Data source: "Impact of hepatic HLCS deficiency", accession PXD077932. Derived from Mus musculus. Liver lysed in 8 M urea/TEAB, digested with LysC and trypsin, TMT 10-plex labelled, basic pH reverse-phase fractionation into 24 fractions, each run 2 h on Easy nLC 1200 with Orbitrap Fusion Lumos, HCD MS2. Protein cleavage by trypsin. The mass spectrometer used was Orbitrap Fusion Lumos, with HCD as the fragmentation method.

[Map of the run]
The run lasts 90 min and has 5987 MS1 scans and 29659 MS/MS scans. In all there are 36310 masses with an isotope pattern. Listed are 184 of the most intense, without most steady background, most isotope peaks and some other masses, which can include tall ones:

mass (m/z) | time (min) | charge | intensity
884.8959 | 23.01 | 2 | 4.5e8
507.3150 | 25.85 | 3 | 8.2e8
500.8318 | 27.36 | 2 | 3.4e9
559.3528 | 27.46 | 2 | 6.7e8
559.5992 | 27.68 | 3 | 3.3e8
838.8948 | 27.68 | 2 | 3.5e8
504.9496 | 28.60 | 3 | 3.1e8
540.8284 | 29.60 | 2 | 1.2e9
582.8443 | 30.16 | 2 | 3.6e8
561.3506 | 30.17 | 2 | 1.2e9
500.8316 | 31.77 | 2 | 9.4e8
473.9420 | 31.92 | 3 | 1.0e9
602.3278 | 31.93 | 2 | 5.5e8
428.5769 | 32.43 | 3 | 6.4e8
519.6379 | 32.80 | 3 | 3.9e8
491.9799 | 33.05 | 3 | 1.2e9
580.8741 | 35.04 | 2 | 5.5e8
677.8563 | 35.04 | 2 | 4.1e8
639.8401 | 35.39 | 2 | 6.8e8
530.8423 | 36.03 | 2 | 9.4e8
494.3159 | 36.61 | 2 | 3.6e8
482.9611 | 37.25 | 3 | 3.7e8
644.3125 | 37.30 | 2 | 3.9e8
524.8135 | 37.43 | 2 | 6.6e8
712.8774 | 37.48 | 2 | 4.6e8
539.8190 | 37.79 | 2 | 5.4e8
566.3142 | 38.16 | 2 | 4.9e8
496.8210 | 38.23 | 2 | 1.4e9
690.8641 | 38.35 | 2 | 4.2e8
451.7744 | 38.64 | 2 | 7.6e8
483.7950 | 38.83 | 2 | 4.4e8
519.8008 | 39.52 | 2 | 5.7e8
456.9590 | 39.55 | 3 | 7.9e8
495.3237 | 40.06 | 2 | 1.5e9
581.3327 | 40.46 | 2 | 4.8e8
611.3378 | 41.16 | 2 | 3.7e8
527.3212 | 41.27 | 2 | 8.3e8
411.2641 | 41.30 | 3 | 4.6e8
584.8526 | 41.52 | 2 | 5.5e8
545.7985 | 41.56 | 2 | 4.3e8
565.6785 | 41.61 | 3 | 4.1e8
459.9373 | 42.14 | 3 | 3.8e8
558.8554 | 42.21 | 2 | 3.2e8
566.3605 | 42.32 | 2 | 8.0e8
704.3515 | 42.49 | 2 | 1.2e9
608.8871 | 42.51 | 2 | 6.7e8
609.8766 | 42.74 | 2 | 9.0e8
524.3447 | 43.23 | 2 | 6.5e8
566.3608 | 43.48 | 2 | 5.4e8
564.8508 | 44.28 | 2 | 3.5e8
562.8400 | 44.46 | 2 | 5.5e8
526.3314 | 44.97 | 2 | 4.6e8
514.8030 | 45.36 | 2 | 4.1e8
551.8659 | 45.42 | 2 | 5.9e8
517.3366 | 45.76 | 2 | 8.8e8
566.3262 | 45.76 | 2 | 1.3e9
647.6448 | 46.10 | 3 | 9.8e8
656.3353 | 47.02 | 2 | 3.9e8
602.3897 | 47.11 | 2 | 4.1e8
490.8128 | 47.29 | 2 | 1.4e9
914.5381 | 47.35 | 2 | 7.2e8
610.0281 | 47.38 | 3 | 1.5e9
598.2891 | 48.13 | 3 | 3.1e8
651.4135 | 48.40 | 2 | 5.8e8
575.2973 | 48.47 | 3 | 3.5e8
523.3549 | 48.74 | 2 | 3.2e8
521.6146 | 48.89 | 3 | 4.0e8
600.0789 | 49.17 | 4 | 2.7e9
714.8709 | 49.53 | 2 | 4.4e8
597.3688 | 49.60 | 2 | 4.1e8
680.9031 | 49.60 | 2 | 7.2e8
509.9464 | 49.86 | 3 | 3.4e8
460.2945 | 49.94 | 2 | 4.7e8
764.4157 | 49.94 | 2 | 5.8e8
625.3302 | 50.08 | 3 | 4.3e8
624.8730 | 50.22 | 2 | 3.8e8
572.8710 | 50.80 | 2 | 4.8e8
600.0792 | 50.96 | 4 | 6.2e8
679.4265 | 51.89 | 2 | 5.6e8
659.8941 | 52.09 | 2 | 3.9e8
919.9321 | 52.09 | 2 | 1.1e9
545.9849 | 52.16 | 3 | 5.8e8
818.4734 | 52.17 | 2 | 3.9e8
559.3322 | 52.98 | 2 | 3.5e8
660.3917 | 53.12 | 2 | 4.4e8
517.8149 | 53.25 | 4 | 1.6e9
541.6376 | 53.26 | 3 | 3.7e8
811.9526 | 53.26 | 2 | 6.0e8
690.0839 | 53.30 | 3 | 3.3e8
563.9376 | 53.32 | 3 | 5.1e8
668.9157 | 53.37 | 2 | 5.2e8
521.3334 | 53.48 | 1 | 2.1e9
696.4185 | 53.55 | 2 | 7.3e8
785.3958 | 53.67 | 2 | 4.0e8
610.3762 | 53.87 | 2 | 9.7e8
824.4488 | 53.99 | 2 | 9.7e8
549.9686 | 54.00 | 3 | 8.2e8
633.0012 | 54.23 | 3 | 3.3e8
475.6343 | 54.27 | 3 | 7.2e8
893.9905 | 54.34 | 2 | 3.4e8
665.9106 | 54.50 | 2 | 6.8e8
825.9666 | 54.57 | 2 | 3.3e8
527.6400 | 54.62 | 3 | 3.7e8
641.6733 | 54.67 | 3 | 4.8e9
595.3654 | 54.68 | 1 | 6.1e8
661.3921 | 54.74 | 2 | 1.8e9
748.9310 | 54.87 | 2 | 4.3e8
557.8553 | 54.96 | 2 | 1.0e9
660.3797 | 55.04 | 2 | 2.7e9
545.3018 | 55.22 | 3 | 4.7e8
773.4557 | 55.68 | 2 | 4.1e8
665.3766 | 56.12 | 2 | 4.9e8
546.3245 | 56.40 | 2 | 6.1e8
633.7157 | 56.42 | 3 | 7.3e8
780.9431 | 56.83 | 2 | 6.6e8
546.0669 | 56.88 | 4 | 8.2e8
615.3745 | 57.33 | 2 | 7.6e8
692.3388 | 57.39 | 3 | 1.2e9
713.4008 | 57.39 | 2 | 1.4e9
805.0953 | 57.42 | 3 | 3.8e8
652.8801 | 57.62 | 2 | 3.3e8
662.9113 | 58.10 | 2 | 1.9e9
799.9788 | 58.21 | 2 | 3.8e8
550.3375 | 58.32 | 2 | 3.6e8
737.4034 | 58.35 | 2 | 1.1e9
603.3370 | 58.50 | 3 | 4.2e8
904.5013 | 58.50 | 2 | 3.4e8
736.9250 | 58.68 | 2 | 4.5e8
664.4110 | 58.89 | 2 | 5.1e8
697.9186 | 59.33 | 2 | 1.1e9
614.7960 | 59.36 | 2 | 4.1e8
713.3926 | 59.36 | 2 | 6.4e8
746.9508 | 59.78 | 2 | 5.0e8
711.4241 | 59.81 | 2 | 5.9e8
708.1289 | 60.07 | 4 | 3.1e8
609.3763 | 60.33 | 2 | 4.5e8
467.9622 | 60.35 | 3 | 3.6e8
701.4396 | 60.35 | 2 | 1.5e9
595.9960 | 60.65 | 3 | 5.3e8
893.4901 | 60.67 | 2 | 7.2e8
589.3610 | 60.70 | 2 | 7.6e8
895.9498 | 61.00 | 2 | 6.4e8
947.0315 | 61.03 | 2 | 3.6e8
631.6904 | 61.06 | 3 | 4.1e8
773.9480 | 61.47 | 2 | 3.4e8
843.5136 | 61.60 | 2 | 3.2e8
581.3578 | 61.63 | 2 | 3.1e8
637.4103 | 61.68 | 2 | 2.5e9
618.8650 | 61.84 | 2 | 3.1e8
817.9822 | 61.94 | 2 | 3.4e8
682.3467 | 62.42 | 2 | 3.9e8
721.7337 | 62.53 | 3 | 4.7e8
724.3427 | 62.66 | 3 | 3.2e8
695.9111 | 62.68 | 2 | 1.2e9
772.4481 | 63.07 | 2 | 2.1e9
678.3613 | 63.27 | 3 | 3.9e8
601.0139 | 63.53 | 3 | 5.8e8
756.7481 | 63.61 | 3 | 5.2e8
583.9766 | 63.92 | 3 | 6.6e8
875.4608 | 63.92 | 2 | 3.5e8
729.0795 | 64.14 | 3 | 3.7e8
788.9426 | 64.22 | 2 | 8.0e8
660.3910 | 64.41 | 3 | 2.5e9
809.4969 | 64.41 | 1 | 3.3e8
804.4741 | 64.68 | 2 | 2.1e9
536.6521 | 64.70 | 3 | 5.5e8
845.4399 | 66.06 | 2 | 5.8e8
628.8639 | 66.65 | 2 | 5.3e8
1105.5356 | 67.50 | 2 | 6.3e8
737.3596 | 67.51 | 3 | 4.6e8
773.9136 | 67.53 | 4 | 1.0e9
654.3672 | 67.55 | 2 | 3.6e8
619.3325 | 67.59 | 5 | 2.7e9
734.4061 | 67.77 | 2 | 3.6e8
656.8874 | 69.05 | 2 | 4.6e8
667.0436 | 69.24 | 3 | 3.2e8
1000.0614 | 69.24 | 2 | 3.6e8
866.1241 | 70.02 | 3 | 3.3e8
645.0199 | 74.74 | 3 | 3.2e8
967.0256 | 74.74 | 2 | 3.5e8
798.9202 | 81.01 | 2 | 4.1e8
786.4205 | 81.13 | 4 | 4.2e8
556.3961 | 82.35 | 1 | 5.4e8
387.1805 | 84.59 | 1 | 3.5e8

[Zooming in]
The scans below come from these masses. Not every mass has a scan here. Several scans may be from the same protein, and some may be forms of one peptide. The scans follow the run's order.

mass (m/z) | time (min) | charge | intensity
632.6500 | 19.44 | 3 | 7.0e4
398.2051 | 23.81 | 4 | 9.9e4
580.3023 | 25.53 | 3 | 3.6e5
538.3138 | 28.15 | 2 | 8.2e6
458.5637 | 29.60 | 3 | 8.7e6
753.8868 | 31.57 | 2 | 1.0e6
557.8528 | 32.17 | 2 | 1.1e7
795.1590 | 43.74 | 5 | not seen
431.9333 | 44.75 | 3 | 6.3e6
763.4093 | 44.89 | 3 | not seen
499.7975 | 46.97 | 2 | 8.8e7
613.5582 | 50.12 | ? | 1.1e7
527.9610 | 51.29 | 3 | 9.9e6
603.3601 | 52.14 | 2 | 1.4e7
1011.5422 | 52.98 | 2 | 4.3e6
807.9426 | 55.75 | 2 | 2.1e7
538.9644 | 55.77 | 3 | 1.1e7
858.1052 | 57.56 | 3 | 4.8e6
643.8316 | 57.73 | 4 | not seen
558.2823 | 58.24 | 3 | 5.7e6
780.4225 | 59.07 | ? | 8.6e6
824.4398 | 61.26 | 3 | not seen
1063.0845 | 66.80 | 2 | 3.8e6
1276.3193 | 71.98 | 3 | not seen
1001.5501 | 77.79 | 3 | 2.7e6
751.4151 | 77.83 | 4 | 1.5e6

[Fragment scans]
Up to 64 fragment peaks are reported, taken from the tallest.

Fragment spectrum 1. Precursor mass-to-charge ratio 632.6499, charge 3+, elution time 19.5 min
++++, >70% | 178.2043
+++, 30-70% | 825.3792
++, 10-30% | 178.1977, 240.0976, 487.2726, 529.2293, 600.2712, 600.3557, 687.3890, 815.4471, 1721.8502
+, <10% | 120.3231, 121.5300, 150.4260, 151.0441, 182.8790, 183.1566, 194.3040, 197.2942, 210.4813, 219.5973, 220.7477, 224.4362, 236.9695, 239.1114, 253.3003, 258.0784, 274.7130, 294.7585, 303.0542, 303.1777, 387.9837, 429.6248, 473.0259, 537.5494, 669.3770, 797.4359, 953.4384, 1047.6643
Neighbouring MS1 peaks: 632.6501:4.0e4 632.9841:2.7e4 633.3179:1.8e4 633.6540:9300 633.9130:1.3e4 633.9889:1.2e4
Peaks accounted for: 529.2293 = y4 | 600.2712 = y5 | 825.3792 = y7 | 953.4384 = y8 | 487.2726 = b2 | 600.3557 = b3 | 687.3890 = b4 | 815.4471 = b5 | 669.3770 = b4-H2O | 797.4359 = b5-H2O
Peptide: [TMT6plex]-QELSQQQPQAGHC[Carbamidomethyl]R
P(correct): 99%

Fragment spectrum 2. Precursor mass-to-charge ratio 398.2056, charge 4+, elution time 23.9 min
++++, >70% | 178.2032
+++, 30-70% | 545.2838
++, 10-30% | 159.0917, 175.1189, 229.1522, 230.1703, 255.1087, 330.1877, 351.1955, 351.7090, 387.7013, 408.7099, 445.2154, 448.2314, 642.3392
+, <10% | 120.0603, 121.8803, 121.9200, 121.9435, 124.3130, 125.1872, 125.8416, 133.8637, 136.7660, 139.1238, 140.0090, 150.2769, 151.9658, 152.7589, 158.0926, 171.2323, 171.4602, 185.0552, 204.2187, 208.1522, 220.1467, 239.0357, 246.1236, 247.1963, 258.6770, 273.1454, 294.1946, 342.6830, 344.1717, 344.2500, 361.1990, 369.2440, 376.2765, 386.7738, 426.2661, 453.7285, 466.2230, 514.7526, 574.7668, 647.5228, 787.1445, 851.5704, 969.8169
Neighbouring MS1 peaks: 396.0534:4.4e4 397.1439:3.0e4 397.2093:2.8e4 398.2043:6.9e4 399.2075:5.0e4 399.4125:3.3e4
Peaks accounted for: 175.1189 = y1 | 361.1990 = y2 | 448.2314 = y3 | 545.2838 = y4 | 273.1454 = y4++ | 351.1955 = y5++ | 408.7099 = y6++ | 466.2230 = y7++ | 330.1877 = b4++ | 387.7013 = b5++ | 445.2154 = b6++ | 158.0926 = y1-NH3 | 344.1717 = y2-NH3 | 342.6830 = y5-NH3++ | 426.2661 = b2-NH3 | 642.3392 = b4-NH3 | 514.7526 = b7-NH3++ | 159.0917 = imm. W | 230.1703 = cleaved tag
Peptide: [TMT6plex]-RGTDDDRPSWR
P(correct): 99%

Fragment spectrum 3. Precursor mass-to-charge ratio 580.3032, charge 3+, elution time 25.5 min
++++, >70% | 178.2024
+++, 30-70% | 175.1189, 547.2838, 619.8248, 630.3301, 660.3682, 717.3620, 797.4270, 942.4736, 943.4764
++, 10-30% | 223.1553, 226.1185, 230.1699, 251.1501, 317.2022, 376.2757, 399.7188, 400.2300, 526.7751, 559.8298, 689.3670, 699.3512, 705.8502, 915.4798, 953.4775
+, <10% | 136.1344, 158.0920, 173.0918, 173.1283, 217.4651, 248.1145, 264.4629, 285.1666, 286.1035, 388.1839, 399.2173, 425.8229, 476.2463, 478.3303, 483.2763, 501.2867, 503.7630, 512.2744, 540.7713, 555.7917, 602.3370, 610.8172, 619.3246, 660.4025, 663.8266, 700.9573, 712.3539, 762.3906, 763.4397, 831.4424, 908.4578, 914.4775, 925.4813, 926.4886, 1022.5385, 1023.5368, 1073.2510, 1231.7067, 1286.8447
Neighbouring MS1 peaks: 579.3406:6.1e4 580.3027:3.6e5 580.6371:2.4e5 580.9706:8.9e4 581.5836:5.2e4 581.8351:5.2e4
Peaks accounted for: 175.1189 = y1 | 476.2463 = y4 | 547.2838 = y5 | 660.3682 = y6 | 797.4270 = y7 | 399.2173 = y7++ | 925.4813 = y8 | 1022.5385 = y9 | 317.2022 = b1 | 501.2867 = b3 | 630.3301 = b4 | 717.3620 = b5 | 942.4736 = b7 | 158.0920 = y1-NH3 | 388.1839 = y3-NH3 | 908.4578 = y8-NH3 | 483.2763 = b3-H2O | 699.3512 = b5-H2O | 602.3370 = a4 | 689.3670 = a5 | 914.4775 = a7 | 173.0918 = AT internal | 223.1553 = HI-CO internal | 226.1185 = PQ internal | 251.1501 = HI internal | 230.1699 = cleaved tag | 943.4764 = b7 iso1 | 1023.5368 = y9 iso1
Peptide: [TMT6plex]-SPSESPQHIAATER
P(correct): 99%

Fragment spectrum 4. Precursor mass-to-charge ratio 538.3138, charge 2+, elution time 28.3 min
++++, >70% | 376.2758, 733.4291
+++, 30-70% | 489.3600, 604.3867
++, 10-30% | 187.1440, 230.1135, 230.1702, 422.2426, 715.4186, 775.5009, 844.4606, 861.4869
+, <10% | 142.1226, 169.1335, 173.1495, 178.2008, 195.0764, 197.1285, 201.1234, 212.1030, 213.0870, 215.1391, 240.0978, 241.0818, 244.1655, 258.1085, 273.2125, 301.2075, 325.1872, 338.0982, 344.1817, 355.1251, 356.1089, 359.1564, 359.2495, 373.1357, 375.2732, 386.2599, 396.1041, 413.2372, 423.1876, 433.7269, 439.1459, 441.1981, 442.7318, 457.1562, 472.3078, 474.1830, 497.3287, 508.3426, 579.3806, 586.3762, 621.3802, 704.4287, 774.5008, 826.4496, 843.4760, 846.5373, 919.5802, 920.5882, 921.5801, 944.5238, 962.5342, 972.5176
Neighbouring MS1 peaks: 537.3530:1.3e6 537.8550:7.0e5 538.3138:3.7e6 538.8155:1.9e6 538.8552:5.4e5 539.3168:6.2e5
Peaks accounted for: 376.2758 = y1 | 489.3600 = y2 | 604.3867 = y3 | 733.4291 = y4 | 861.4869 = y5 | 962.5342 = y6 | 215.1391 = b2 | 359.2495 = y1-NH3 | 586.3762 = y3-H2O | 715.4186 = y4-H2O | 843.4760 = y5-H2O | 844.4606 = y5-NH3 | 422.2426 = y5-H2O++ | 944.5238 = y6-H2O | 197.1285 = b2-H2O | 325.1872 = b3-H2O | 187.1440 = a2 | 212.1030 = TQ-H2O internal | 230.1135 = TQ internal | 240.0978 = QE-H2O internal | 258.1085 = QE internal | 355.1251 = QED-H2O internal | 359.1564 = TQE internal | 373.1357 = QED internal | 474.1830 = TQED internal | 230.1702 = cleaved tag
Peptide: ITQEDIK[TMT6plex]
P(correct): 99%

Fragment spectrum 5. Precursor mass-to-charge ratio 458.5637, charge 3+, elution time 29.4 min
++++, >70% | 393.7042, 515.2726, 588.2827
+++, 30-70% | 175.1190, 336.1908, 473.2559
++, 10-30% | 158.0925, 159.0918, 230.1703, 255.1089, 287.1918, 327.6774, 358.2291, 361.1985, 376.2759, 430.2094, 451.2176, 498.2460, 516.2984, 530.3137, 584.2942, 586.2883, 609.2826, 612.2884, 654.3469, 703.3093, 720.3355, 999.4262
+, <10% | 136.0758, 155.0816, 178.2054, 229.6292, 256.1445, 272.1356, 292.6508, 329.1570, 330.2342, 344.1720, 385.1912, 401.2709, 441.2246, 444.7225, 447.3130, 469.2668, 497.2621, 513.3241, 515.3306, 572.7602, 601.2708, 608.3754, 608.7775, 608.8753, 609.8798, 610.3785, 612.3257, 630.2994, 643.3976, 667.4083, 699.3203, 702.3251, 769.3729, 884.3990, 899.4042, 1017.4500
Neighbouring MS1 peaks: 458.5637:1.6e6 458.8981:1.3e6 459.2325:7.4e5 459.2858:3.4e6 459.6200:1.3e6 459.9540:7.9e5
Peaks accounted for: 175.1190 = y1 | 361.1985 = y2 | 229.6292 = y3++ | 515.2726 = y4 | 336.1908 = y5++ | 393.7042 = y6++ | 451.2176 = y7++ | 287.1918 = b1 | 358.2291 = b2 | 473.2559 = b3 | 588.2827 = b4 | 703.3093 = b5 | 430.2094 = b6++ | 158.0925 = y1-NH3 | 344.1720 = y2-NH3 | 441.2246 = y3-NH3 | 497.2621 = y4-H2O | 498.2460 = y4-NH3 | 654.3469 = y5-NH3 | 327.6774 = y5-NH3++ | 769.3729 = y6-NH3 | 385.1912 = y6-NH3++ | 884.3990 = y7-NH3 | 999.4262 = y8-NH3 | 899.4042 = b7-NH3 | 330.2342 = a2 | 155.0816 = GP internal | 272.1356 = DR internal | 329.1570 = DRG internal | 159.0918 = imm. W | 230.1703 = cleaved tag
Peptide: [TMT6plex]-GADDDRGPWR
P(correct): 99%

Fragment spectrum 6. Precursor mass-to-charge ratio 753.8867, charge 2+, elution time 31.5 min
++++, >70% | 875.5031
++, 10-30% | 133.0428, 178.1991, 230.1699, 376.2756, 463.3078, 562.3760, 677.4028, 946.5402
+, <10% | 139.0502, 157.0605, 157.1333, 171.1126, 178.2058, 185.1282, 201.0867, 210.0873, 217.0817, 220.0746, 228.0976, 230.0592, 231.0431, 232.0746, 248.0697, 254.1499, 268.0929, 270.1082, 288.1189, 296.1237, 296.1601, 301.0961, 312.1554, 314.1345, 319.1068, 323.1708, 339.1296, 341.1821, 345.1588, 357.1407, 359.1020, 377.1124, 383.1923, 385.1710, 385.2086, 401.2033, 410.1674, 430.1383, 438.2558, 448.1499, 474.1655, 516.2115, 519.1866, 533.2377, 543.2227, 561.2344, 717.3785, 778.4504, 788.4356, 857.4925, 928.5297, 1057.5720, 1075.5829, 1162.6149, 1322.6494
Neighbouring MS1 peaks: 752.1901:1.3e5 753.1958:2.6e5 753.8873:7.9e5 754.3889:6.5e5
Peaks accounted for: 376.2756 = y1 | 463.3078 = y2 | 562.3760 = y3 | 677.4028 = y4 | 778.4504 = y5 | 875.5031 = y6 | 438.2558 = y6++ | 946.5402 = y7 | 1075.5829 = y8 | 1162.6149 = y9 | 1322.6494 = y10 | 185.1282 = b2 | 345.1588 = b3 | 561.2344 = b5 | 857.4925 = y6-H2O | 928.5297 = y7-H2O | 1057.5720 = y8-H2O | 543.2227 = b5-H2O | 157.1333 = a2 | 533.2377 = a5 | 201.0867 = EA internal | 217.0817 = SE internal | 220.0746 = C[Carbamidomethyl]S-CO internal | 230.0592 = C[Carbamidomethyl]S-H2O internal | 232.0746 = AC[Carbamidomethyl] internal | 248.0697 = C[Carbamidomethyl]S internal | 270.1082 = SEA-H2O internal | 288.1189 = SEA internal | 296.1237 = PTD-H2O internal | 301.0961 = AC[Carbamidomethyl]S-H2O internal | 314.1345 = PTD internal | 319.1068 = AC[Carbamidomethyl]S internal | 359.1020 = C[Carbamidomethyl]SE-H2O internal | 377.1124 = C[Carbamidomethyl]SE internal | 385.1710 = SEAP internal | 448.1499 = AC[Carbamidomethyl]SE internal | 133.0428 = imm. C(cam) | 230.1699 = cleaved tag
Peptide: LAC[Carbamidomethyl]SEAPTDVSK[TMT6plex]
P(correct): 99%

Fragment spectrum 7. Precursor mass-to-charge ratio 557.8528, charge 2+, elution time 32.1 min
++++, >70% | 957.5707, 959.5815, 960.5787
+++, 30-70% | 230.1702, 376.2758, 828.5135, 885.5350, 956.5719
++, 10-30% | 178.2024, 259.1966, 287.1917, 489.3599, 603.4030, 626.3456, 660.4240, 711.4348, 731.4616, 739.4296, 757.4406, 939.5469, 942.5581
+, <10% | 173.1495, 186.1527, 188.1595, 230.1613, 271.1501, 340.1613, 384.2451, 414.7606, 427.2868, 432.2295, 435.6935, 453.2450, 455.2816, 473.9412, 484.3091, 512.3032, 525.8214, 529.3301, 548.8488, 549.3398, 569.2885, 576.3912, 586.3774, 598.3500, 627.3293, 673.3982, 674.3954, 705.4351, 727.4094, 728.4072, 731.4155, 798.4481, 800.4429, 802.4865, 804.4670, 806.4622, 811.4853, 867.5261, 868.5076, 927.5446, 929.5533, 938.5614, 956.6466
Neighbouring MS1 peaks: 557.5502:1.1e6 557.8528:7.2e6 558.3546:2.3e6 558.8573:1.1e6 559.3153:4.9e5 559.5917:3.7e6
Peaks accounted for: 376.2758 = y1 | 489.3599 = y2 | 603.4030 = y3 | 660.4240 = y4 | 731.4616 = y5 | 828.5135 = y6 | 414.7606 = y6++ | 287.1917 = b1 | 384.2451 = b2 | 455.2816 = b3 | 512.3032 = b4 | 626.3456 = b5 | 739.4296 = b6 | 586.3774 = y3-NH3 | 811.4853 = y6-NH3 | 259.1966 = a1 | 427.2868 = a3 | 484.3091 = a4 | 598.3500 = a5 | 711.4348 = a6 | 548.8488 = precursor-H2O++ | 549.3398 = precursor-NH3++ | 340.1613 = PAGN internal | 453.2450 = PAGNL internal | 230.1702 = cleaved tag
Peptide: [TMT6plex]-GPAGNLK[TMT6plex]
P(correct): 99%

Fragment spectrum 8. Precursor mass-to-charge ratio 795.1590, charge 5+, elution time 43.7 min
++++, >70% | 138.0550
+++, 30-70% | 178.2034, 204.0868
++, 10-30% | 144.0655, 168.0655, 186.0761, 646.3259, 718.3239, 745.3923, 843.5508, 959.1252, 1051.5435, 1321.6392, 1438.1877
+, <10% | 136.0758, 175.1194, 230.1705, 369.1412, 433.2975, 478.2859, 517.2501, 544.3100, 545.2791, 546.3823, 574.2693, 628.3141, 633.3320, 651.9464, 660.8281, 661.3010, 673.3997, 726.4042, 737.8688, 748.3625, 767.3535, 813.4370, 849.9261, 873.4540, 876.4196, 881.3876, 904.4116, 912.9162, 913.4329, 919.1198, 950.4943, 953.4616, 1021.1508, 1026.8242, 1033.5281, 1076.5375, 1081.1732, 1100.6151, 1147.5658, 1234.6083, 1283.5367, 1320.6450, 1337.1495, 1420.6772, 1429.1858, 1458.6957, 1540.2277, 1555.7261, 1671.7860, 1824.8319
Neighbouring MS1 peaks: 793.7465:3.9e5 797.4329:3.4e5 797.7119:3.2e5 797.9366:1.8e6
Peaks accounted for: 175.1194 = y1 | 478.2859 = b2 | 726.4042 = b4 | 813.4370 = b5 | 950.4943 = b6 | 1051.5435 = b7 | 1320.6450 = b10 | 660.8281 = b10++ | 849.9261 = b13++ | 1033.5281 = b7-H2O | 138.0550 = oxonium HexNAc fragment | 144.0655 = oxonium HexNAc fragment | 168.0655 = oxonium HexNAc-2H2O | 186.0761 = oxonium HexNAc-H2O | 204.0868 = oxonium HexNAc | 959.1252 = Y1+++ | 1026.8242 = Y2+++ | 1438.1877 = Y1++ | 230.1705 = cleaved tag | 1321.6392 = b10 iso1
Peptide: [TMT6plex]-FTFTSHTPGDHQIC[Carbamidomethyl]LHSN[Glycan:HexNAc4Hex3]STR via the M+1 peak
P(correct): 90%

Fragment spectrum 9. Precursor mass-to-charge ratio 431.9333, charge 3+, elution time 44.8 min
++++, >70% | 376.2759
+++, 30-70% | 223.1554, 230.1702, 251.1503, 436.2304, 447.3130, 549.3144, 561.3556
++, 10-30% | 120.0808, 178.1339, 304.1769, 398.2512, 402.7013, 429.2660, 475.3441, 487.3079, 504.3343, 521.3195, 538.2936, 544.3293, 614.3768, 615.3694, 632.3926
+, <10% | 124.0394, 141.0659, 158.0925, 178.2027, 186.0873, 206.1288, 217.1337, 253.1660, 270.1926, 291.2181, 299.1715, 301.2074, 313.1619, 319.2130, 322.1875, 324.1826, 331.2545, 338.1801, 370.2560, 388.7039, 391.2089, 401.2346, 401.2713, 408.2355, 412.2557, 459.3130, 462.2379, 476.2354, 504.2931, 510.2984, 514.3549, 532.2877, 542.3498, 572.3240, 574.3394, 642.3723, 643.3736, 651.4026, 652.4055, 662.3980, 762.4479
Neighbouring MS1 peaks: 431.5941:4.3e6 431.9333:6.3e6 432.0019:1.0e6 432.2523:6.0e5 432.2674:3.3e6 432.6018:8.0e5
Peaks accounted for: 376.2759 = y1 | 447.3130 = y2 | 561.3556 = y3 | 632.3926 = y4 | 251.1503 = b2 | 322.1875 = b3 | 436.2304 = b4 | 549.3144 = b5 | 662.3980 = b6 | 544.3293 = y3-NH3 | 615.3694 = y4-NH3 | 304.1769 = b3-H2O | 532.2877 = b5-NH3 | 223.1554 = a2 | 408.2355 = a4 | 521.3195 = a5 | 158.0925 = AN-CO internal | 186.0873 = AN internal | 299.1715 = IAN internal | 412.2557 = IANL internal | 230.1702 = cleaved tag
Peptide: HIANLLANAK[TMT6plex]
P(correct): 99%

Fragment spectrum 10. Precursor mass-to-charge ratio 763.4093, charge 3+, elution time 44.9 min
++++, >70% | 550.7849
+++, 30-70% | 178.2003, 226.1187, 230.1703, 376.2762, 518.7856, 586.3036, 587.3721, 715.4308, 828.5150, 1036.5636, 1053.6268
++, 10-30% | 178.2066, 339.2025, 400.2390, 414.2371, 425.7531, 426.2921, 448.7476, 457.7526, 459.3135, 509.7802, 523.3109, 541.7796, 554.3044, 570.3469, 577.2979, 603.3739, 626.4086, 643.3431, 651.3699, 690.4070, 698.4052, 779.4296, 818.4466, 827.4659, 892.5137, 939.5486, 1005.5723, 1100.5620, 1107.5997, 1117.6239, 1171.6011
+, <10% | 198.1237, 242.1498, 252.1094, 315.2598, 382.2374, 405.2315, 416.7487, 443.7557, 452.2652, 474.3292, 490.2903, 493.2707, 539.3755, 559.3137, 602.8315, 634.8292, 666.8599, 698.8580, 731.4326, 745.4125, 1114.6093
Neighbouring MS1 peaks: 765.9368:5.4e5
Peaks accounted for: 376.2762 = y1 | 523.3109 = y2 | 651.3699 = y3 | 779.4296 = y4 | 892.5137 = y5 | 1117.6239 = y7 | 559.3137 = y7++ | 490.2903 = b2 | 603.3739 = b3 | 690.4070 = b4 | 827.4659 = b5 | 414.2371 = b5++ | 457.7526 = b6++ | 493.2707 = b7++ | 1100.5620 = b8 | 550.7849 = b8++ | 1171.6011 = b9 | 586.3036 = b9++ | 634.8292 = b10++ | 698.8580 = b11++ | 459.3135 = y2-CH4SO | 587.3721 = y3-CH4SO | 715.4308 = y4-CH4SO | 828.5150 = y5-CH4SO | 1053.6268 = y7-CH4SO | 643.3431 = y9-H2O++ | 426.2921 = b2-CH4SO | 539.3755 = b3-CH4SO | 626.4086 = b4-CH4SO | 405.2315 = b5-H2O++ | 448.7476 = b6-H2O++ | 1036.5636 = b8-CH4SO | 541.7796 = b8-H2O++ | 1107.5997 = b9-CH4SO | 577.2979 = b9-H2O++ | 315.2598 = a1 | 198.1237 = PQ-CO internal | 226.1187 = PQ internal | 242.1498 = QI internal | 339.2025 = PQI internal | 230.1703 = cleaved tag
Peptide: [TMT6plex]-LM[Oxidation]ISHSADAPQIQQM[Oxidation]K[TMT6plex]
P(correct): 99%

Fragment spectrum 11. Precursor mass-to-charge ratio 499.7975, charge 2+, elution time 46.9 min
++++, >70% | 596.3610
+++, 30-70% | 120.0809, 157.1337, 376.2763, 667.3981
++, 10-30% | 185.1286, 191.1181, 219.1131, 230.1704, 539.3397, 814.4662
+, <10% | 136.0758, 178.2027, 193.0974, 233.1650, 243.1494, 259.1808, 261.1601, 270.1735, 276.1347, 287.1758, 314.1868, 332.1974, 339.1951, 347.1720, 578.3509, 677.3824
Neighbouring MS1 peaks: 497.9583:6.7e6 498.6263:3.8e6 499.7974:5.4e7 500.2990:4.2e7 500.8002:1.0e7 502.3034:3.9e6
Peaks accounted for: 376.2763 = y1 | 539.3397 = y2 | 596.3610 = y3 | 667.3981 = y4 | 814.4662 = y5 | 185.1286 = b2 | 332.1974 = b3 | 578.3509 = y3-H2O | 314.1868 = b3-H2O | 157.1337 = a2 | 191.1181 = FA-CO internal | 219.1131 = FA internal | 233.1650 = IF-CO internal | 261.1601 = IF internal | 276.1347 = FAG internal | 120.0809 = imm. F | 136.0758 = imm. Y | 230.1704 = cleaved tag
Peptide: AIFAGYK[TMT6plex]
P(correct): 99%

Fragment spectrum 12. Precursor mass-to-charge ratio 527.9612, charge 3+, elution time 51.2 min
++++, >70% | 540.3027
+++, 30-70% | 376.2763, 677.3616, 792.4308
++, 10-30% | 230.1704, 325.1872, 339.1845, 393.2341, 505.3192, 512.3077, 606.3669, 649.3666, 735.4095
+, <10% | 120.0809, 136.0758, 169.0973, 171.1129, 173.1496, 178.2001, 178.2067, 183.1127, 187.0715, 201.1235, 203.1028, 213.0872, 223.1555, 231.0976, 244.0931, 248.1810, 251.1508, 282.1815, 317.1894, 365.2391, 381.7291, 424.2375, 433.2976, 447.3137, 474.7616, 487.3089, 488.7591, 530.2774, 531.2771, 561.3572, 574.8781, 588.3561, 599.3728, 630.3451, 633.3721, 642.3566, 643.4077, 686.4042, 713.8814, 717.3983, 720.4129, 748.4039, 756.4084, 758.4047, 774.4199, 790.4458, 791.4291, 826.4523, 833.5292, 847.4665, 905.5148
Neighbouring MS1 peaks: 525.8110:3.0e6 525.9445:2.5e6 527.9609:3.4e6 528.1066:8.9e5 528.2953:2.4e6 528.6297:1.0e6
Peaks accounted for: 376.2763 = y1 | 505.3192 = y2 | 606.3669 = y3 | 735.4095 = y4 | 792.4308 = y5 | 905.5148 = y6 | 393.2341 = b1 | 540.3027 = b2 | 677.3616 = b3 | 339.1845 = b3++ | 790.4458 = b4 | 847.4665 = b5 | 424.2375 = b5++ | 488.7591 = b6++ | 487.3089 = y2-H2O | 588.3561 = y3-H2O | 717.3983 = y4-H2O | 774.4199 = y5-H2O | 530.2774 = b7-H2O++ | 365.2391 = a1 | 512.3077 = a2 | 649.3666 = a3 | 171.1129 = IG internal | 187.0715 = GE internal | 203.1028 = ET-CO internal | 213.0872 = ET-H2O internal | 223.1555 = HI-CO internal | 231.0976 = ET internal | 251.1508 = HI internal | 120.0809 = imm. F | 136.0758 = imm. Y | 230.1704 = cleaved tag
Peptide: [TMT6plex]-YFHIGETEK[TMT6plex]
P(correct): 99%

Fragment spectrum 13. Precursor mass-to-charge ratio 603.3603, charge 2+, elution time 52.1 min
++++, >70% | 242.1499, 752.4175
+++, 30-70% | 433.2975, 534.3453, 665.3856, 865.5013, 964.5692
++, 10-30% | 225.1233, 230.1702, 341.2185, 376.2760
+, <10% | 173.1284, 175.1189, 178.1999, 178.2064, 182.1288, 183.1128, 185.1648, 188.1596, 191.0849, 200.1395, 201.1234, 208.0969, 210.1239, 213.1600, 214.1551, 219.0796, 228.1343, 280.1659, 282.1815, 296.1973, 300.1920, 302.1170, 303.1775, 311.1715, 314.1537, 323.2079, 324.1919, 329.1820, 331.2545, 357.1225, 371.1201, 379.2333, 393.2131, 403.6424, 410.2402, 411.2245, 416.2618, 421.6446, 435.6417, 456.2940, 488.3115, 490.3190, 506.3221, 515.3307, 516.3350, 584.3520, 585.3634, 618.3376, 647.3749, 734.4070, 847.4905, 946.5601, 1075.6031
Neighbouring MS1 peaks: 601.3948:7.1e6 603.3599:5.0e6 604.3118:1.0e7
Peaks accounted for: 376.2760 = y1 | 433.2975 = y2 | 534.3453 = y3 | 665.3856 = y4 | 752.4175 = y5 | 865.5013 = y6 | 964.5692 = y7 | 242.1499 = b2 | 341.2185 = b3 | 516.3350 = y3-H2O | 647.3749 = y4-H2O | 734.4070 = y5-H2O | 847.4905 = y6-H2O | 946.5601 = y7-H2O | 1075.6031 = y8-NH3 | 225.1233 = b2-NH3 | 323.2079 = b3-H2O | 324.1919 = b3-NH3 | 214.1551 = a2 | 173.1284 = LS-CO internal | 183.1128 = LS-H2O internal | 185.1648 = VL-CO internal | 191.0849 = SM-CO internal | 200.1395 = QV-CO internal | 201.1234 = LS internal | 213.1600 = VL internal | 219.0796 = SM internal | 228.1343 = QV internal | 282.1815 = VLS-H2O internal | 300.1920 = VLS internal | 230.1702 = cleaved tag
Peptide: IQVLSMTGK[TMT6plex]
P(correct): 99%

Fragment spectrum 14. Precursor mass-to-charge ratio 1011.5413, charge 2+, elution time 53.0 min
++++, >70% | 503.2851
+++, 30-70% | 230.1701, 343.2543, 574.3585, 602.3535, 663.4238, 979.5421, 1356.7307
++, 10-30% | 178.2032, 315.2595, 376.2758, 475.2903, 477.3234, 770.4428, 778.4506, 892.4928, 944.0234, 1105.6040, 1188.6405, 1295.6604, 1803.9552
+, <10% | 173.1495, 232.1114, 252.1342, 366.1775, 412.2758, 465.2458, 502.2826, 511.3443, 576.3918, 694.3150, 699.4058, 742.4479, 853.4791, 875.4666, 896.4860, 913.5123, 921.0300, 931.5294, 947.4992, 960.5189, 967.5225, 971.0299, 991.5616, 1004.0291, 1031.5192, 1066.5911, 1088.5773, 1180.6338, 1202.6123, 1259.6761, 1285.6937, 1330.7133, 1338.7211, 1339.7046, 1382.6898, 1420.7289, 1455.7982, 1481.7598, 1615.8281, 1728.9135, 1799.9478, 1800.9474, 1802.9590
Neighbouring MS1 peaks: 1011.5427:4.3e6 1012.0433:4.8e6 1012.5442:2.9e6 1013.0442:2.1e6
Peaks accounted for: 376.2758 = y1 | 477.3234 = y2 | 576.3918 = y3 | 663.4238 = y4 | 778.4506 = y5 | 892.4928 = y6 | 991.5616 = y7 | 1105.6040 = y8 | 1420.7289 = y11 | 343.2543 = b1 | 503.2851 = b2 | 602.3535 = b3 | 699.4058 = b4 | 770.4428 = b5 | 1031.5192 = b7 | 875.4666 = y6-NH3 | 1088.5773 = y8-NH3 | 1188.6405 = y9-CH4SO | 1259.6761 = y10-CH4SO | 1356.7307 = y11-CH4SO | 1455.7982 = y12-CH4SO | 1615.8281 = y13-CH4SO | 853.4791 = b6-CH4SO | 967.5225 = b7-CH4SO | 1066.5911 = b8-CH4SO | 1180.6338 = b9-CH4SO | 1295.6604 = b10-CH4SO | 1382.6898 = b11-CH4SO | 1481.7598 = b12-CH4SO | 315.2595 = a1 | 475.2903 = a2 | 574.3585 = a3 | 742.4479 = a5 | 979.5421 = precursor-CH4SO++ | 230.1701 = cleaved tag
Peptide: [TMT6plex]-LC[Carbamidomethyl]VPAM[Oxidation]NVNDSVTK[TMT6plex]
P(correct): 99%

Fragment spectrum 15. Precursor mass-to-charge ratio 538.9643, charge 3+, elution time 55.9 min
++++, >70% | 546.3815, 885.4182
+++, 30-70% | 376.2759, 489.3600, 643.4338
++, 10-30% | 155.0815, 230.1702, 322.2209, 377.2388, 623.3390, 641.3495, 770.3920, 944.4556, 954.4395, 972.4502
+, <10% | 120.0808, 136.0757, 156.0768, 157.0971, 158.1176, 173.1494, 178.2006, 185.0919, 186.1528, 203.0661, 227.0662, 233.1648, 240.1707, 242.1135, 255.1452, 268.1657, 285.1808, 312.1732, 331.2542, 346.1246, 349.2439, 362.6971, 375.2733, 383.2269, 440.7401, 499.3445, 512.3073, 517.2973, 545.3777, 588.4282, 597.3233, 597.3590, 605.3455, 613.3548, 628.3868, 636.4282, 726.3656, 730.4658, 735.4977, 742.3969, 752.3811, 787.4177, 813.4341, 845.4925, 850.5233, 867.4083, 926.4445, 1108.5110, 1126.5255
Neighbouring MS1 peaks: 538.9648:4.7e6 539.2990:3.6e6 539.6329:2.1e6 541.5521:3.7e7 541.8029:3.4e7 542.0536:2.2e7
Peaks accounted for: 376.2759 = y1 | 489.3600 = y2 | 546.3815 = y3 | 643.4338 = y4 | 322.2209 = y4++ | 730.4658 = y5 | 845.4925 = y6 | 377.2388 = b1 | 641.3495 = b3 | 770.3920 = b4 | 885.4182 = b5 | 972.4502 = b6 | 1126.5255 = b8 | 623.3390 = b3-H2O | 752.3811 = b4-H2O | 867.4083 = b5-H2O | 954.4395 = b6-H2O | 1108.5110 = b8-H2O | 349.2439 = a1 | 512.3073 = a2 | 613.3548 = a3 | 742.3969 = a4 | 944.4556 = a6 | 155.0815 = PG internal | 157.0971 = SP-CO internal | 185.0919 = SP internal | 203.0661 = DS internal | 242.1135 = SPG internal | 268.1657 = PGL internal | 346.1246 = TED internal | 120.0808 = imm. F | 136.0757 = imm. Y | 230.1702 = cleaved tag
Peptide: [TMT6plex]-FYTEDSPGLK[TMT6plex]
P(correct): 99%

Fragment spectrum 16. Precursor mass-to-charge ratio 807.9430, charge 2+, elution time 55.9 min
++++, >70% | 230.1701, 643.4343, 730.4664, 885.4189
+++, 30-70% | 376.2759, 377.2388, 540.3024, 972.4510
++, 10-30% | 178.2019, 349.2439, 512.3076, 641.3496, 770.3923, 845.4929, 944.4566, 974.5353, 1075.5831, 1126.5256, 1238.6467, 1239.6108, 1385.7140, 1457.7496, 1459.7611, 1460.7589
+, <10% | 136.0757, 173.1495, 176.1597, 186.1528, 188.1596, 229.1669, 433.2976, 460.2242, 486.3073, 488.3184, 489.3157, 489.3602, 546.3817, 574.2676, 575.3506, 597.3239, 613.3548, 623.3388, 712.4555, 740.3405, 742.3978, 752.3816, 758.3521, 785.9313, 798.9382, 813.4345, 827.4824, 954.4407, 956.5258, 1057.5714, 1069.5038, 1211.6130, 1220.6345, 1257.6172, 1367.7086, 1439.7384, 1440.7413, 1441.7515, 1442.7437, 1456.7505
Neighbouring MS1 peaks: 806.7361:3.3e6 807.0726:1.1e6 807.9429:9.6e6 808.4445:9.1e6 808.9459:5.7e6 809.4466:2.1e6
The same neutral mass as scan 15, at another charge and at about the same time. Recurring here: scan 15's b6, b8, y1, y2, y3, y4, y5 and y6.
Peaks accounted for: 376.2759 = y1 | 489.3602 = y2 | 546.3817 = y3 | 643.4343 = y4 | 730.4664 = y5 | 845.4929 = y6 | 974.5353 = y7 | 1075.5831 = y8 | 1238.6467 = y9 | 377.2388 = b1 | 540.3024 = b2 | 641.3496 = b3 | 770.3923 = b4 | 885.4189 = b5 | 972.4510 = b6 | 1069.5038 = b7 | 1126.5256 = b8 | 1239.6108 = b9 | 712.4555 = y5-H2O | 827.4824 = y6-H2O | 956.5258 = y7-H2O | 1057.5714 = y8-H2O | 1220.6345 = y9-H2O | 623.3388 = b3-H2O | 752.3816 = b4-H2O | 954.4407 = b6-H2O | 349.2439 = a1 | 512.3076 = a2 | 613.3548 = a3 | 742.3978 = a4 | 944.4566 = a6 | 1211.6130 = a9 | 798.9382 = precursor-H2O++ | 136.0757 = imm. Y | 230.1701 = cleaved tag
Peptide: [TMT6plex]-FYTEDSPGLK[TMT6plex]
P(correct): 99%

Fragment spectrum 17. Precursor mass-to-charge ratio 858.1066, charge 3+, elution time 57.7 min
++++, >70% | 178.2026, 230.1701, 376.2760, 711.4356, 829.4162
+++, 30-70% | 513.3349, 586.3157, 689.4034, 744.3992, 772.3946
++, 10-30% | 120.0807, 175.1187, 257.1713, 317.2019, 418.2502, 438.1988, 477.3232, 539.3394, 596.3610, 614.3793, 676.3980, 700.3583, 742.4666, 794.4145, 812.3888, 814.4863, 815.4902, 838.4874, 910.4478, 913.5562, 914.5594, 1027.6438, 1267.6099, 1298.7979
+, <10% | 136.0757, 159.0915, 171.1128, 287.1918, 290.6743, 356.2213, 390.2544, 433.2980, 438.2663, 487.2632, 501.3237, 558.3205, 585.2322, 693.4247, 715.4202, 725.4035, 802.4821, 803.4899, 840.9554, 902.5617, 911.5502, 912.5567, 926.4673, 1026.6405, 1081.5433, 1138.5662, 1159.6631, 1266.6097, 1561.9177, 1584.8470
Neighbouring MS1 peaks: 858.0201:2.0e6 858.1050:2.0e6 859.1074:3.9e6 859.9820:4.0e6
Peaks accounted for: 376.2760 = y1 | 513.3349 = y2 | 257.1713 = y2++ | 614.3793 = y3 | 711.4356 = y4 | 356.2213 = y4++ | 911.5502 = y6 | 1159.6631 = y8 | 287.1918 = b1 | 586.3157 = b4 | 772.3946 = b5 | 829.4162 = b6 | 926.4673 = b7 | 1266.6097 = b11 | 693.4247 = y4-H2O | 812.3888 = b6-NH3 | 558.3205 = a4 | 744.3992 = a5 | 438.1988 = PPGGE internal | 585.2322 = PPGGEM[Oxidation] internal | 120.0807 = imm. F | 159.0915 = imm. W | 230.1701 = cleaved tag | 912.5567 = y6 iso1
Peptide: [TMT6plex]-GQGNWGPPGGEM[Oxidation]TFSIPTHK[TMT6plex]
P(correct): 99%

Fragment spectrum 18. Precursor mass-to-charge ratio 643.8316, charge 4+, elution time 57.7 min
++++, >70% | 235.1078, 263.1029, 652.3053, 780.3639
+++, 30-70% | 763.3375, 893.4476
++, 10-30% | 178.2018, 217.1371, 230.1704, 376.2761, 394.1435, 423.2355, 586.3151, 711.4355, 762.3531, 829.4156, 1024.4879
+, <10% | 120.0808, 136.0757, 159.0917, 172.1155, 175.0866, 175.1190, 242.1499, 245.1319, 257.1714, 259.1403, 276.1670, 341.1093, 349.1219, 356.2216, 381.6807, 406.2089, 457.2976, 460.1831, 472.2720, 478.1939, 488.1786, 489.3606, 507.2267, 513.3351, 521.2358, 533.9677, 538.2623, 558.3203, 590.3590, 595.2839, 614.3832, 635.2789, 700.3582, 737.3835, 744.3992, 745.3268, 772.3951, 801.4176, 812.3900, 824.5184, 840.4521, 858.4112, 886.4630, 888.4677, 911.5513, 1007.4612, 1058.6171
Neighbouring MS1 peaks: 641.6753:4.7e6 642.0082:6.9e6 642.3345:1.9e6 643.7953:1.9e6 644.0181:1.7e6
Same neutral mass as scan 17, in a different charge state and at about the same time. Shared peaks include that scan's b6, y1, y2, y2++, y3, y4, y4++ and y6.
Peaks accounted for: 376.2761 = y1 | 513.3351 = y2 | 257.1714 = y2++ | 614.3832 = y3 | 711.4355 = y4 | 356.2216 = y4++ | 824.5184 = y5 | 911.5513 = y6 | 1058.6171 = y7 | 472.2720 = b3 | 586.3151 = b4 | 772.3951 = b5 | 829.4156 = b6 | 812.3900 = b6-NH3 | 558.3203 = a4 | 744.3992 = a5 | 801.4176 = a6 | 120.0808 = imm. F | 159.0917 = imm. W | 230.1704 = cleaved tag
Peptide: [TMT6plex]-GQGNWGPPGGEM[Oxidation]TFSIPTHK[TMT6plex]
P(correct): 90%

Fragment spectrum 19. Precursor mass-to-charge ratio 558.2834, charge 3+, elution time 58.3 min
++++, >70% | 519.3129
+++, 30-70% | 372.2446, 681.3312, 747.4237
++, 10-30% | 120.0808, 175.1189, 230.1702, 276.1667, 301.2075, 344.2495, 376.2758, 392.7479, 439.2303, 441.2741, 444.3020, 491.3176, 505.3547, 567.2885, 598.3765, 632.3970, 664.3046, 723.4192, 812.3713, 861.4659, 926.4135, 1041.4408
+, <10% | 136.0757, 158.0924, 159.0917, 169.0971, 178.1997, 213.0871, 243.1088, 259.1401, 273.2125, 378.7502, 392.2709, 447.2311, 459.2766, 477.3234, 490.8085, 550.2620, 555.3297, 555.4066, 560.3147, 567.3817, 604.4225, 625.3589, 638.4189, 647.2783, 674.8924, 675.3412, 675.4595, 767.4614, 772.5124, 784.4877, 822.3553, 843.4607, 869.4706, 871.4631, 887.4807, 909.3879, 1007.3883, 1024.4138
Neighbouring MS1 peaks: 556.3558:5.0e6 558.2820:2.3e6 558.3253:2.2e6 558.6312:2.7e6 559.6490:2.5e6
Peaks accounted for: 175.1189 = y1 | 276.1667 = y2 | 439.2303 = y3 | 567.2885 = y4 | 681.3312 = y5 | 812.3713 = y6 | 926.4135 = y7 | 1041.4408 = y8 | 301.2075 = b1 | 372.2446 = b2 | 519.3129 = b3 | 632.3970 = b4 | 747.4237 = b5 | 861.4659 = b6 | 158.0924 = y1-NH3 | 259.1401 = y2-NH3 | 550.2620 = y4-NH3 | 664.3046 = y5-NH3 | 909.3879 = y7-NH3 | 1024.4138 = y8-NH3 | 843.4607 = b6-H2O | 273.2125 = a1 | 344.2495 = a2 | 491.3176 = a3 | 243.1088 = NQ internal | 120.0808 = imm. F | 136.0757 = imm. Y | 230.1702 = cleaved tag
Peptide: [TMT6plex]-AAFIDNMNQYTR
P(correct): 99%

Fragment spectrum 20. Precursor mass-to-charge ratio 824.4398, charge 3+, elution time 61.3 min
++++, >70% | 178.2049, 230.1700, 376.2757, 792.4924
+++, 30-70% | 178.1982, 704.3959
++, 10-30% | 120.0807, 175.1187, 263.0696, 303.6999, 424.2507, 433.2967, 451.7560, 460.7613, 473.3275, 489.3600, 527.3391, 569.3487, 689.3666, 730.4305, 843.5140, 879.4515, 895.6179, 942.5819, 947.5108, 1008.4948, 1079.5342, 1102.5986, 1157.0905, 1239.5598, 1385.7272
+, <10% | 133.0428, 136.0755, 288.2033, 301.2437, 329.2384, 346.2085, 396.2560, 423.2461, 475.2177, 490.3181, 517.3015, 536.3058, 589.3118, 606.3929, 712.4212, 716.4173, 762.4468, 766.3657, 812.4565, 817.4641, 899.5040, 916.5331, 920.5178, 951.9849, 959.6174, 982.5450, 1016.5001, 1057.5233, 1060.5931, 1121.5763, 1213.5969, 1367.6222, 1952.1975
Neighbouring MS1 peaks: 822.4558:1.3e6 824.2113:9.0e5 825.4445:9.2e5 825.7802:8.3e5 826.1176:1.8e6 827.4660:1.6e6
Peaks accounted for: 376.2757 = y1 | 489.3600 = y2 | 812.4565 = y4 | 1213.5969 = y8 | 951.9849 = y14++ | 1016.5001 = y15++ | 569.3487 = b3 | 716.4173 = b4 | 817.4641 = b5 | 916.5331 = b6 | 1102.5986 = b8 | 120.0807 = imm. F | 133.0428 = imm. C(cam) | 136.0755 = imm. Y | 230.1700 = cleaved tag
Peptide: [TMT6plex]-PLEFTVADRDASQC[Carbamidomethyl]YIK[TMT6plex]
P(correct): 90%

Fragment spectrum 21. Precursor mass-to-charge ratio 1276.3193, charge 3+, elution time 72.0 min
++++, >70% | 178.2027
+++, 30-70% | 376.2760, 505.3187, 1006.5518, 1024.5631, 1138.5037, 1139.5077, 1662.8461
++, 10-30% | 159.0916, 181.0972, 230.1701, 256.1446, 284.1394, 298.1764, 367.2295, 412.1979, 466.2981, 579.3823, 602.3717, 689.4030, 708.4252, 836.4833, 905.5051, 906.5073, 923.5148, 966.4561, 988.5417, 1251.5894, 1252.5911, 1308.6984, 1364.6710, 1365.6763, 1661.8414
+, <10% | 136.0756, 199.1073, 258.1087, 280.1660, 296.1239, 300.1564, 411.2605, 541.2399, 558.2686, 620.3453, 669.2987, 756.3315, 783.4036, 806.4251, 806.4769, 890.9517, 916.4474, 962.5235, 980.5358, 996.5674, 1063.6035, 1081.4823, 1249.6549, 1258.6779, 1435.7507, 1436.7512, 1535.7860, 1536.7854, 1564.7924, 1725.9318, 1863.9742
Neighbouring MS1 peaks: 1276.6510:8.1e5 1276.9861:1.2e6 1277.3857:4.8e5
Peaks accounted for: 376.2760 = y1 | 505.3187 = y2 | 620.3453 = y3 | 806.4251 = y4 | 966.4561 = y5 | 1081.4823 = y6 | 541.2399 = y6++ | 1138.5037 = y7 | 1251.5894 = y8 | 1364.6710 = y9 | 1661.8414 = y12 | 367.2295 = b1 | 466.2981 = b2 | 579.3823 = b3 | 708.4252 = b4 | 836.4833 = b5 | 923.5148 = b6 | 1024.5631 = b7 | 1435.7507 = b10 | 1564.7924 = b11 | 905.5051 = b6-H2O | 1006.5518 = b7-H2O | 996.5674 = a7 | 181.0972 = TP-H2O internal | 199.1073 = TP internal | 256.1446 = PW-CO internal | 258.1087 = EQ internal | 280.1660 = SLP-H2O internal | 284.1394 = PW internal | 298.1764 = SLP internal | 411.2605 = LPTV internal | 412.1979 = PWQ internal | 669.2987 = PWQEQ internal | 756.3315 = PWQEQS internal | 159.0916 = imm. W | 230.1701 = cleaved tag | 906.5073 = b6-H2O iso1 | 1139.5077 = y7 iso1 | 1252.5911 = y8 iso1 | 1365.6763 = y9 iso1 | 1436.7512 = b10 iso1 | 1662.8461 = y12 iso1
Peptide: [TMT6plex]-HVLEQSTPWQEQSSVSLPTVLLGDC[Carbamidomethyl]WDEK[TMT6plex]
P(correct): 99%

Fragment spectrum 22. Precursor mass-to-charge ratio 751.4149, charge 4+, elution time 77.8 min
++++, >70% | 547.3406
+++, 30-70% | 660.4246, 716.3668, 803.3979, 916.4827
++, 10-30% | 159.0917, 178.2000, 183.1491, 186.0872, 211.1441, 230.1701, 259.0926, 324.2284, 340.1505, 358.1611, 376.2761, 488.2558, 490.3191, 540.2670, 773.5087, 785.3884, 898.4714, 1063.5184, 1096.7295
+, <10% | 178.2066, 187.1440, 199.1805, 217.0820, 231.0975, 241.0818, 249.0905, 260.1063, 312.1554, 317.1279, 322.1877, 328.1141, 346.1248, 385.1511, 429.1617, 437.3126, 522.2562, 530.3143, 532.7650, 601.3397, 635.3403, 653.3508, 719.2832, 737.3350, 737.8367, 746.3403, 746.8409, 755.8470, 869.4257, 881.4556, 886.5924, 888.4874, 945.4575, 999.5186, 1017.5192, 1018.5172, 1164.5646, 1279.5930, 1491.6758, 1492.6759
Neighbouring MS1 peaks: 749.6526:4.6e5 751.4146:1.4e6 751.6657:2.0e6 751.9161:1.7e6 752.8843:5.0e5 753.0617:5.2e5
Peaks accounted for: 376.2761 = y1 | 490.3191 = y2 | 547.3406 = y3 | 660.4246 = y4 | 773.5087 = y5 | 886.5924 = y6 | 1096.7295 = y8 | 488.2558 = b2 | 601.3397 = b3 | 716.3668 = b4 | 803.3979 = b5 | 916.4827 = b6 | 1063.5184 = b7 | 1164.5646 = b8 | 1279.5930 = b9 | 530.3143 = y3-NH3 | 785.3884 = b5-H2O | 898.4714 = b6-H2O | 999.5186 = b7-CH4SO | 1491.6758 = b11-H2O | 888.4874 = a6 | 183.1491 = PI-CO internal | 186.0872 = AN internal | 211.1441 = PI internal | 217.0820 = TD internal | 231.0975 = ET internal | 249.0905 = M[Oxidation]T internal | 324.2284 = PIL internal | 328.1141 = TDE-H2O internal | 340.1505 = ELD-H2O internal | 346.1248 = TDE internal | 358.1611 = ELD internal | 437.3126 = PILI internal | 230.1701 = cleaved tag | 1492.6759 = b11-H2O iso1
Peptide: [TMT6plex]-EELDSLM[Oxidation]TDETIANVPILILGNK[TMT6plex]
P(correct): 99%

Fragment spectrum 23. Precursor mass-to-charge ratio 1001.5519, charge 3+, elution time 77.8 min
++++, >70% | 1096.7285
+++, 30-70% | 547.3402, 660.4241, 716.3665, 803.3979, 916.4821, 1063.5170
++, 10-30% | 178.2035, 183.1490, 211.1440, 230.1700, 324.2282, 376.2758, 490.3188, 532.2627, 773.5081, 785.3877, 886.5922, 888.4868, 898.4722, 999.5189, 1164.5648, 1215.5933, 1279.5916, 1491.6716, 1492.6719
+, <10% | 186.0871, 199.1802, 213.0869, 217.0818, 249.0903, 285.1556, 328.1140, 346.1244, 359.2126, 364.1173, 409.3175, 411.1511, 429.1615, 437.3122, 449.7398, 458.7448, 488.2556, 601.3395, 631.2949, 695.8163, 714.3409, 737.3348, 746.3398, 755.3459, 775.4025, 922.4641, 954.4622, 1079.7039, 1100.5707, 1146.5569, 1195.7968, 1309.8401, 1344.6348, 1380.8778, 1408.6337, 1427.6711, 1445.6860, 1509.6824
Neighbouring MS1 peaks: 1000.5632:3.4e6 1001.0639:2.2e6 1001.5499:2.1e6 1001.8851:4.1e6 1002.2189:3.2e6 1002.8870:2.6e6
The same neutral mass as scan 22, in a different charge state and at about the same time. Shared peaks include scan 22's b9, y1, y2, y3, y4, y5, y6 and y8.
Peaks accounted for: 376.2758 = y1 | 490.3188 = y2 | 547.3402 = y3 | 660.4241 = y4 | 773.5081 = y5 | 886.5922 = y6 | 1096.7285 = y8 | 1195.7968 = y9 | 1309.8401 = y10 | 1380.8778 = y11 | 359.2126 = b1 | 488.2556 = b2 | 601.3395 = b3 | 716.3665 = b4 | 803.3979 = b5 | 916.4821 = b6 | 1063.5170 = b7 | 1164.5648 = b8 | 1279.5916 = b9 | 1408.6337 = b10 | 1509.6824 = b11 | 1079.7039 = y8-NH3 | 785.3877 = b5-H2O | 898.4722 = b6-H2O | 999.5189 = b7-CH4SO | 1100.5707 = b8-CH4SO | 1146.5569 = b8-H2O | 1215.5933 = b9-CH4SO | 1344.6348 = b10-CH4SO | 1445.6860 = b11-CH4SO | 1491.6716 = b11-H2O | 775.4025 = a5 | 888.4868 = a6 | 183.1490 = PI-CO internal | 186.0871 = AN internal | 211.1440 = PI internal | 217.0818 = TD internal | 249.0903 = M[Oxidation]T internal | 285.1556 = ANV internal | 324.2282 = PIL internal | 328.1140 = TDE-H2O internal | 346.1244 = TDE internal | 364.1173 = M[Oxidation]TD internal | 437.3122 = PILI internal | 230.1700 = cleaved tag | 1492.6719 = b11-H2O iso1
Peptide: [TMT6plex]-EELDSLM[Oxidation]TDETIANVPILILGNK[TMT6plex]
P(correct): 99%

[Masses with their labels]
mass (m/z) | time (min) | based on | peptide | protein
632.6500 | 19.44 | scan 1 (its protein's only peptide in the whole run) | [TMT6plex]-QELSQQQPQAGHC[Carbamidomethyl]R | Smurf2 (rests on one peptide)
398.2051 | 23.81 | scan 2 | [TMT6plex]-RGTDDDRPSWR | Eif3a
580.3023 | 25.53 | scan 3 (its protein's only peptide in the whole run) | [TMT6plex]-SPSESPQHIAATER | Zfyve26 (rests on one peptide)
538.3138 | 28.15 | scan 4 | ITQEDIK[TMT6plex] | Usp47
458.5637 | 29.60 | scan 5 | [TMT6plex]-GADDDRGPWR | Eif3a
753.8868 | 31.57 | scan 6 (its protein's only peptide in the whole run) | LAC[Carbamidomethyl]SEAPTDVSK[TMT6plex] | Tnks1bp1 (rests on one peptide)
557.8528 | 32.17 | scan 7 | [TMT6plex]-GPAGNLK[TMT6plex] | Usp47
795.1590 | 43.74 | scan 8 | [TMT6plex]-FTFTSHTPGDHQIC[Carbamidomethyl]LHSN[Glycan:HexNAc4Hex3]STR via the M+1 peak | Tmed4
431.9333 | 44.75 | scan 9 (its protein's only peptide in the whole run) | HIANLLANAK[TMT6plex] | Nudt12 (rests on one peptide)
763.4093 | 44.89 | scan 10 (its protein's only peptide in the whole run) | [TMT6plex]-LM[Oxidation]ISHSADAPQIQQM[Oxidation]K[TMT6plex] | Spta1 (rests on one peptide)
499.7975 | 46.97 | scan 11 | AIFAGYK[TMT6plex] | Rpl35a
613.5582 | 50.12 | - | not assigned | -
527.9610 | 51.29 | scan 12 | [TMT6plex]-YFHIGETEK[TMT6plex] | Tmed4 (or a close relative)
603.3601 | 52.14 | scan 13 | IQVLSMTGK[TMT6plex] | Slc25a15
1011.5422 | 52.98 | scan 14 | [TMT6plex]-LC[Carbamidomethyl]VPAM[Oxidation]NVNDSVTK[TMT6plex] | Ahcyl1 (or a close relative)
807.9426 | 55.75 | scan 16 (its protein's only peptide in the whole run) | [TMT6plex]-FYTEDSPGLK[TMT6plex] | Sec61b (rests on one peptide)
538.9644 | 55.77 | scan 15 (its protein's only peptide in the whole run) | [TMT6plex]-FYTEDSPGLK[TMT6plex] | Sec61b (rests on one peptide)
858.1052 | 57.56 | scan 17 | [TMT6plex]-GQGNWGPPGGEM[Oxidation]TFSIPTHK[TMT6plex] | Khsrp
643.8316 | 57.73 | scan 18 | [TMT6plex]-GQGNWGPPGGEM[Oxidation]TFSIPTHK[TMT6plex] | Khsrp
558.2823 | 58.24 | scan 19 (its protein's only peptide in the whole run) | [TMT6plex]-AAFIDNMNQYTR | Kyat3 (rests on one peptide)
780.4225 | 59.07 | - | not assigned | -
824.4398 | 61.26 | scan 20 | [TMT6plex]-PLEFTVADRDASQC[Carbamidomethyl]YIK[TMT6plex] | -
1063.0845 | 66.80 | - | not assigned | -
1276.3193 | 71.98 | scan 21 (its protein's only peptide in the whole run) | [TMT6plex]-HVLEQSTPWQEQSSVSLPTVLLGDC[Carbamidomethyl]WDEK[TMT6plex] | Gsdmd (rests on one peptide)
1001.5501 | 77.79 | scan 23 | [TMT6plex]-EELDSLM[Oxidation]TDETIANVPILILGNK[TMT6plex] | Sar1b
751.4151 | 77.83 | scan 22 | [TMT6plex]-EELDSLM[Oxidation]TDETIANVPILILGNK[TMT6plex] | Sar1b

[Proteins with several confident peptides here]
- Scans 2 and 5: 2 peptides of Eukaryotic translation initiation factor 3 subunit A (Eif3a, P23116). These scans cover residues 980-990 and 1102-1111 of its 1344 residues.
- Scans 4 and 7: 2 peptides of Ubiquitin carboxyl-terminal hydrolase 47 (Usp47, Q8BY87). These scans cover residues 527-533 and 861-867 of its 1376 residues.
- Scans 8 and 12: 2 peptides of Transmembrane emp24 domain-containing protein 4 (Tmed4, Q8R1V4). These scans cover residues 31-39 and 100-120 of its 227 residues. 1 of the peptides could also come from a close relative.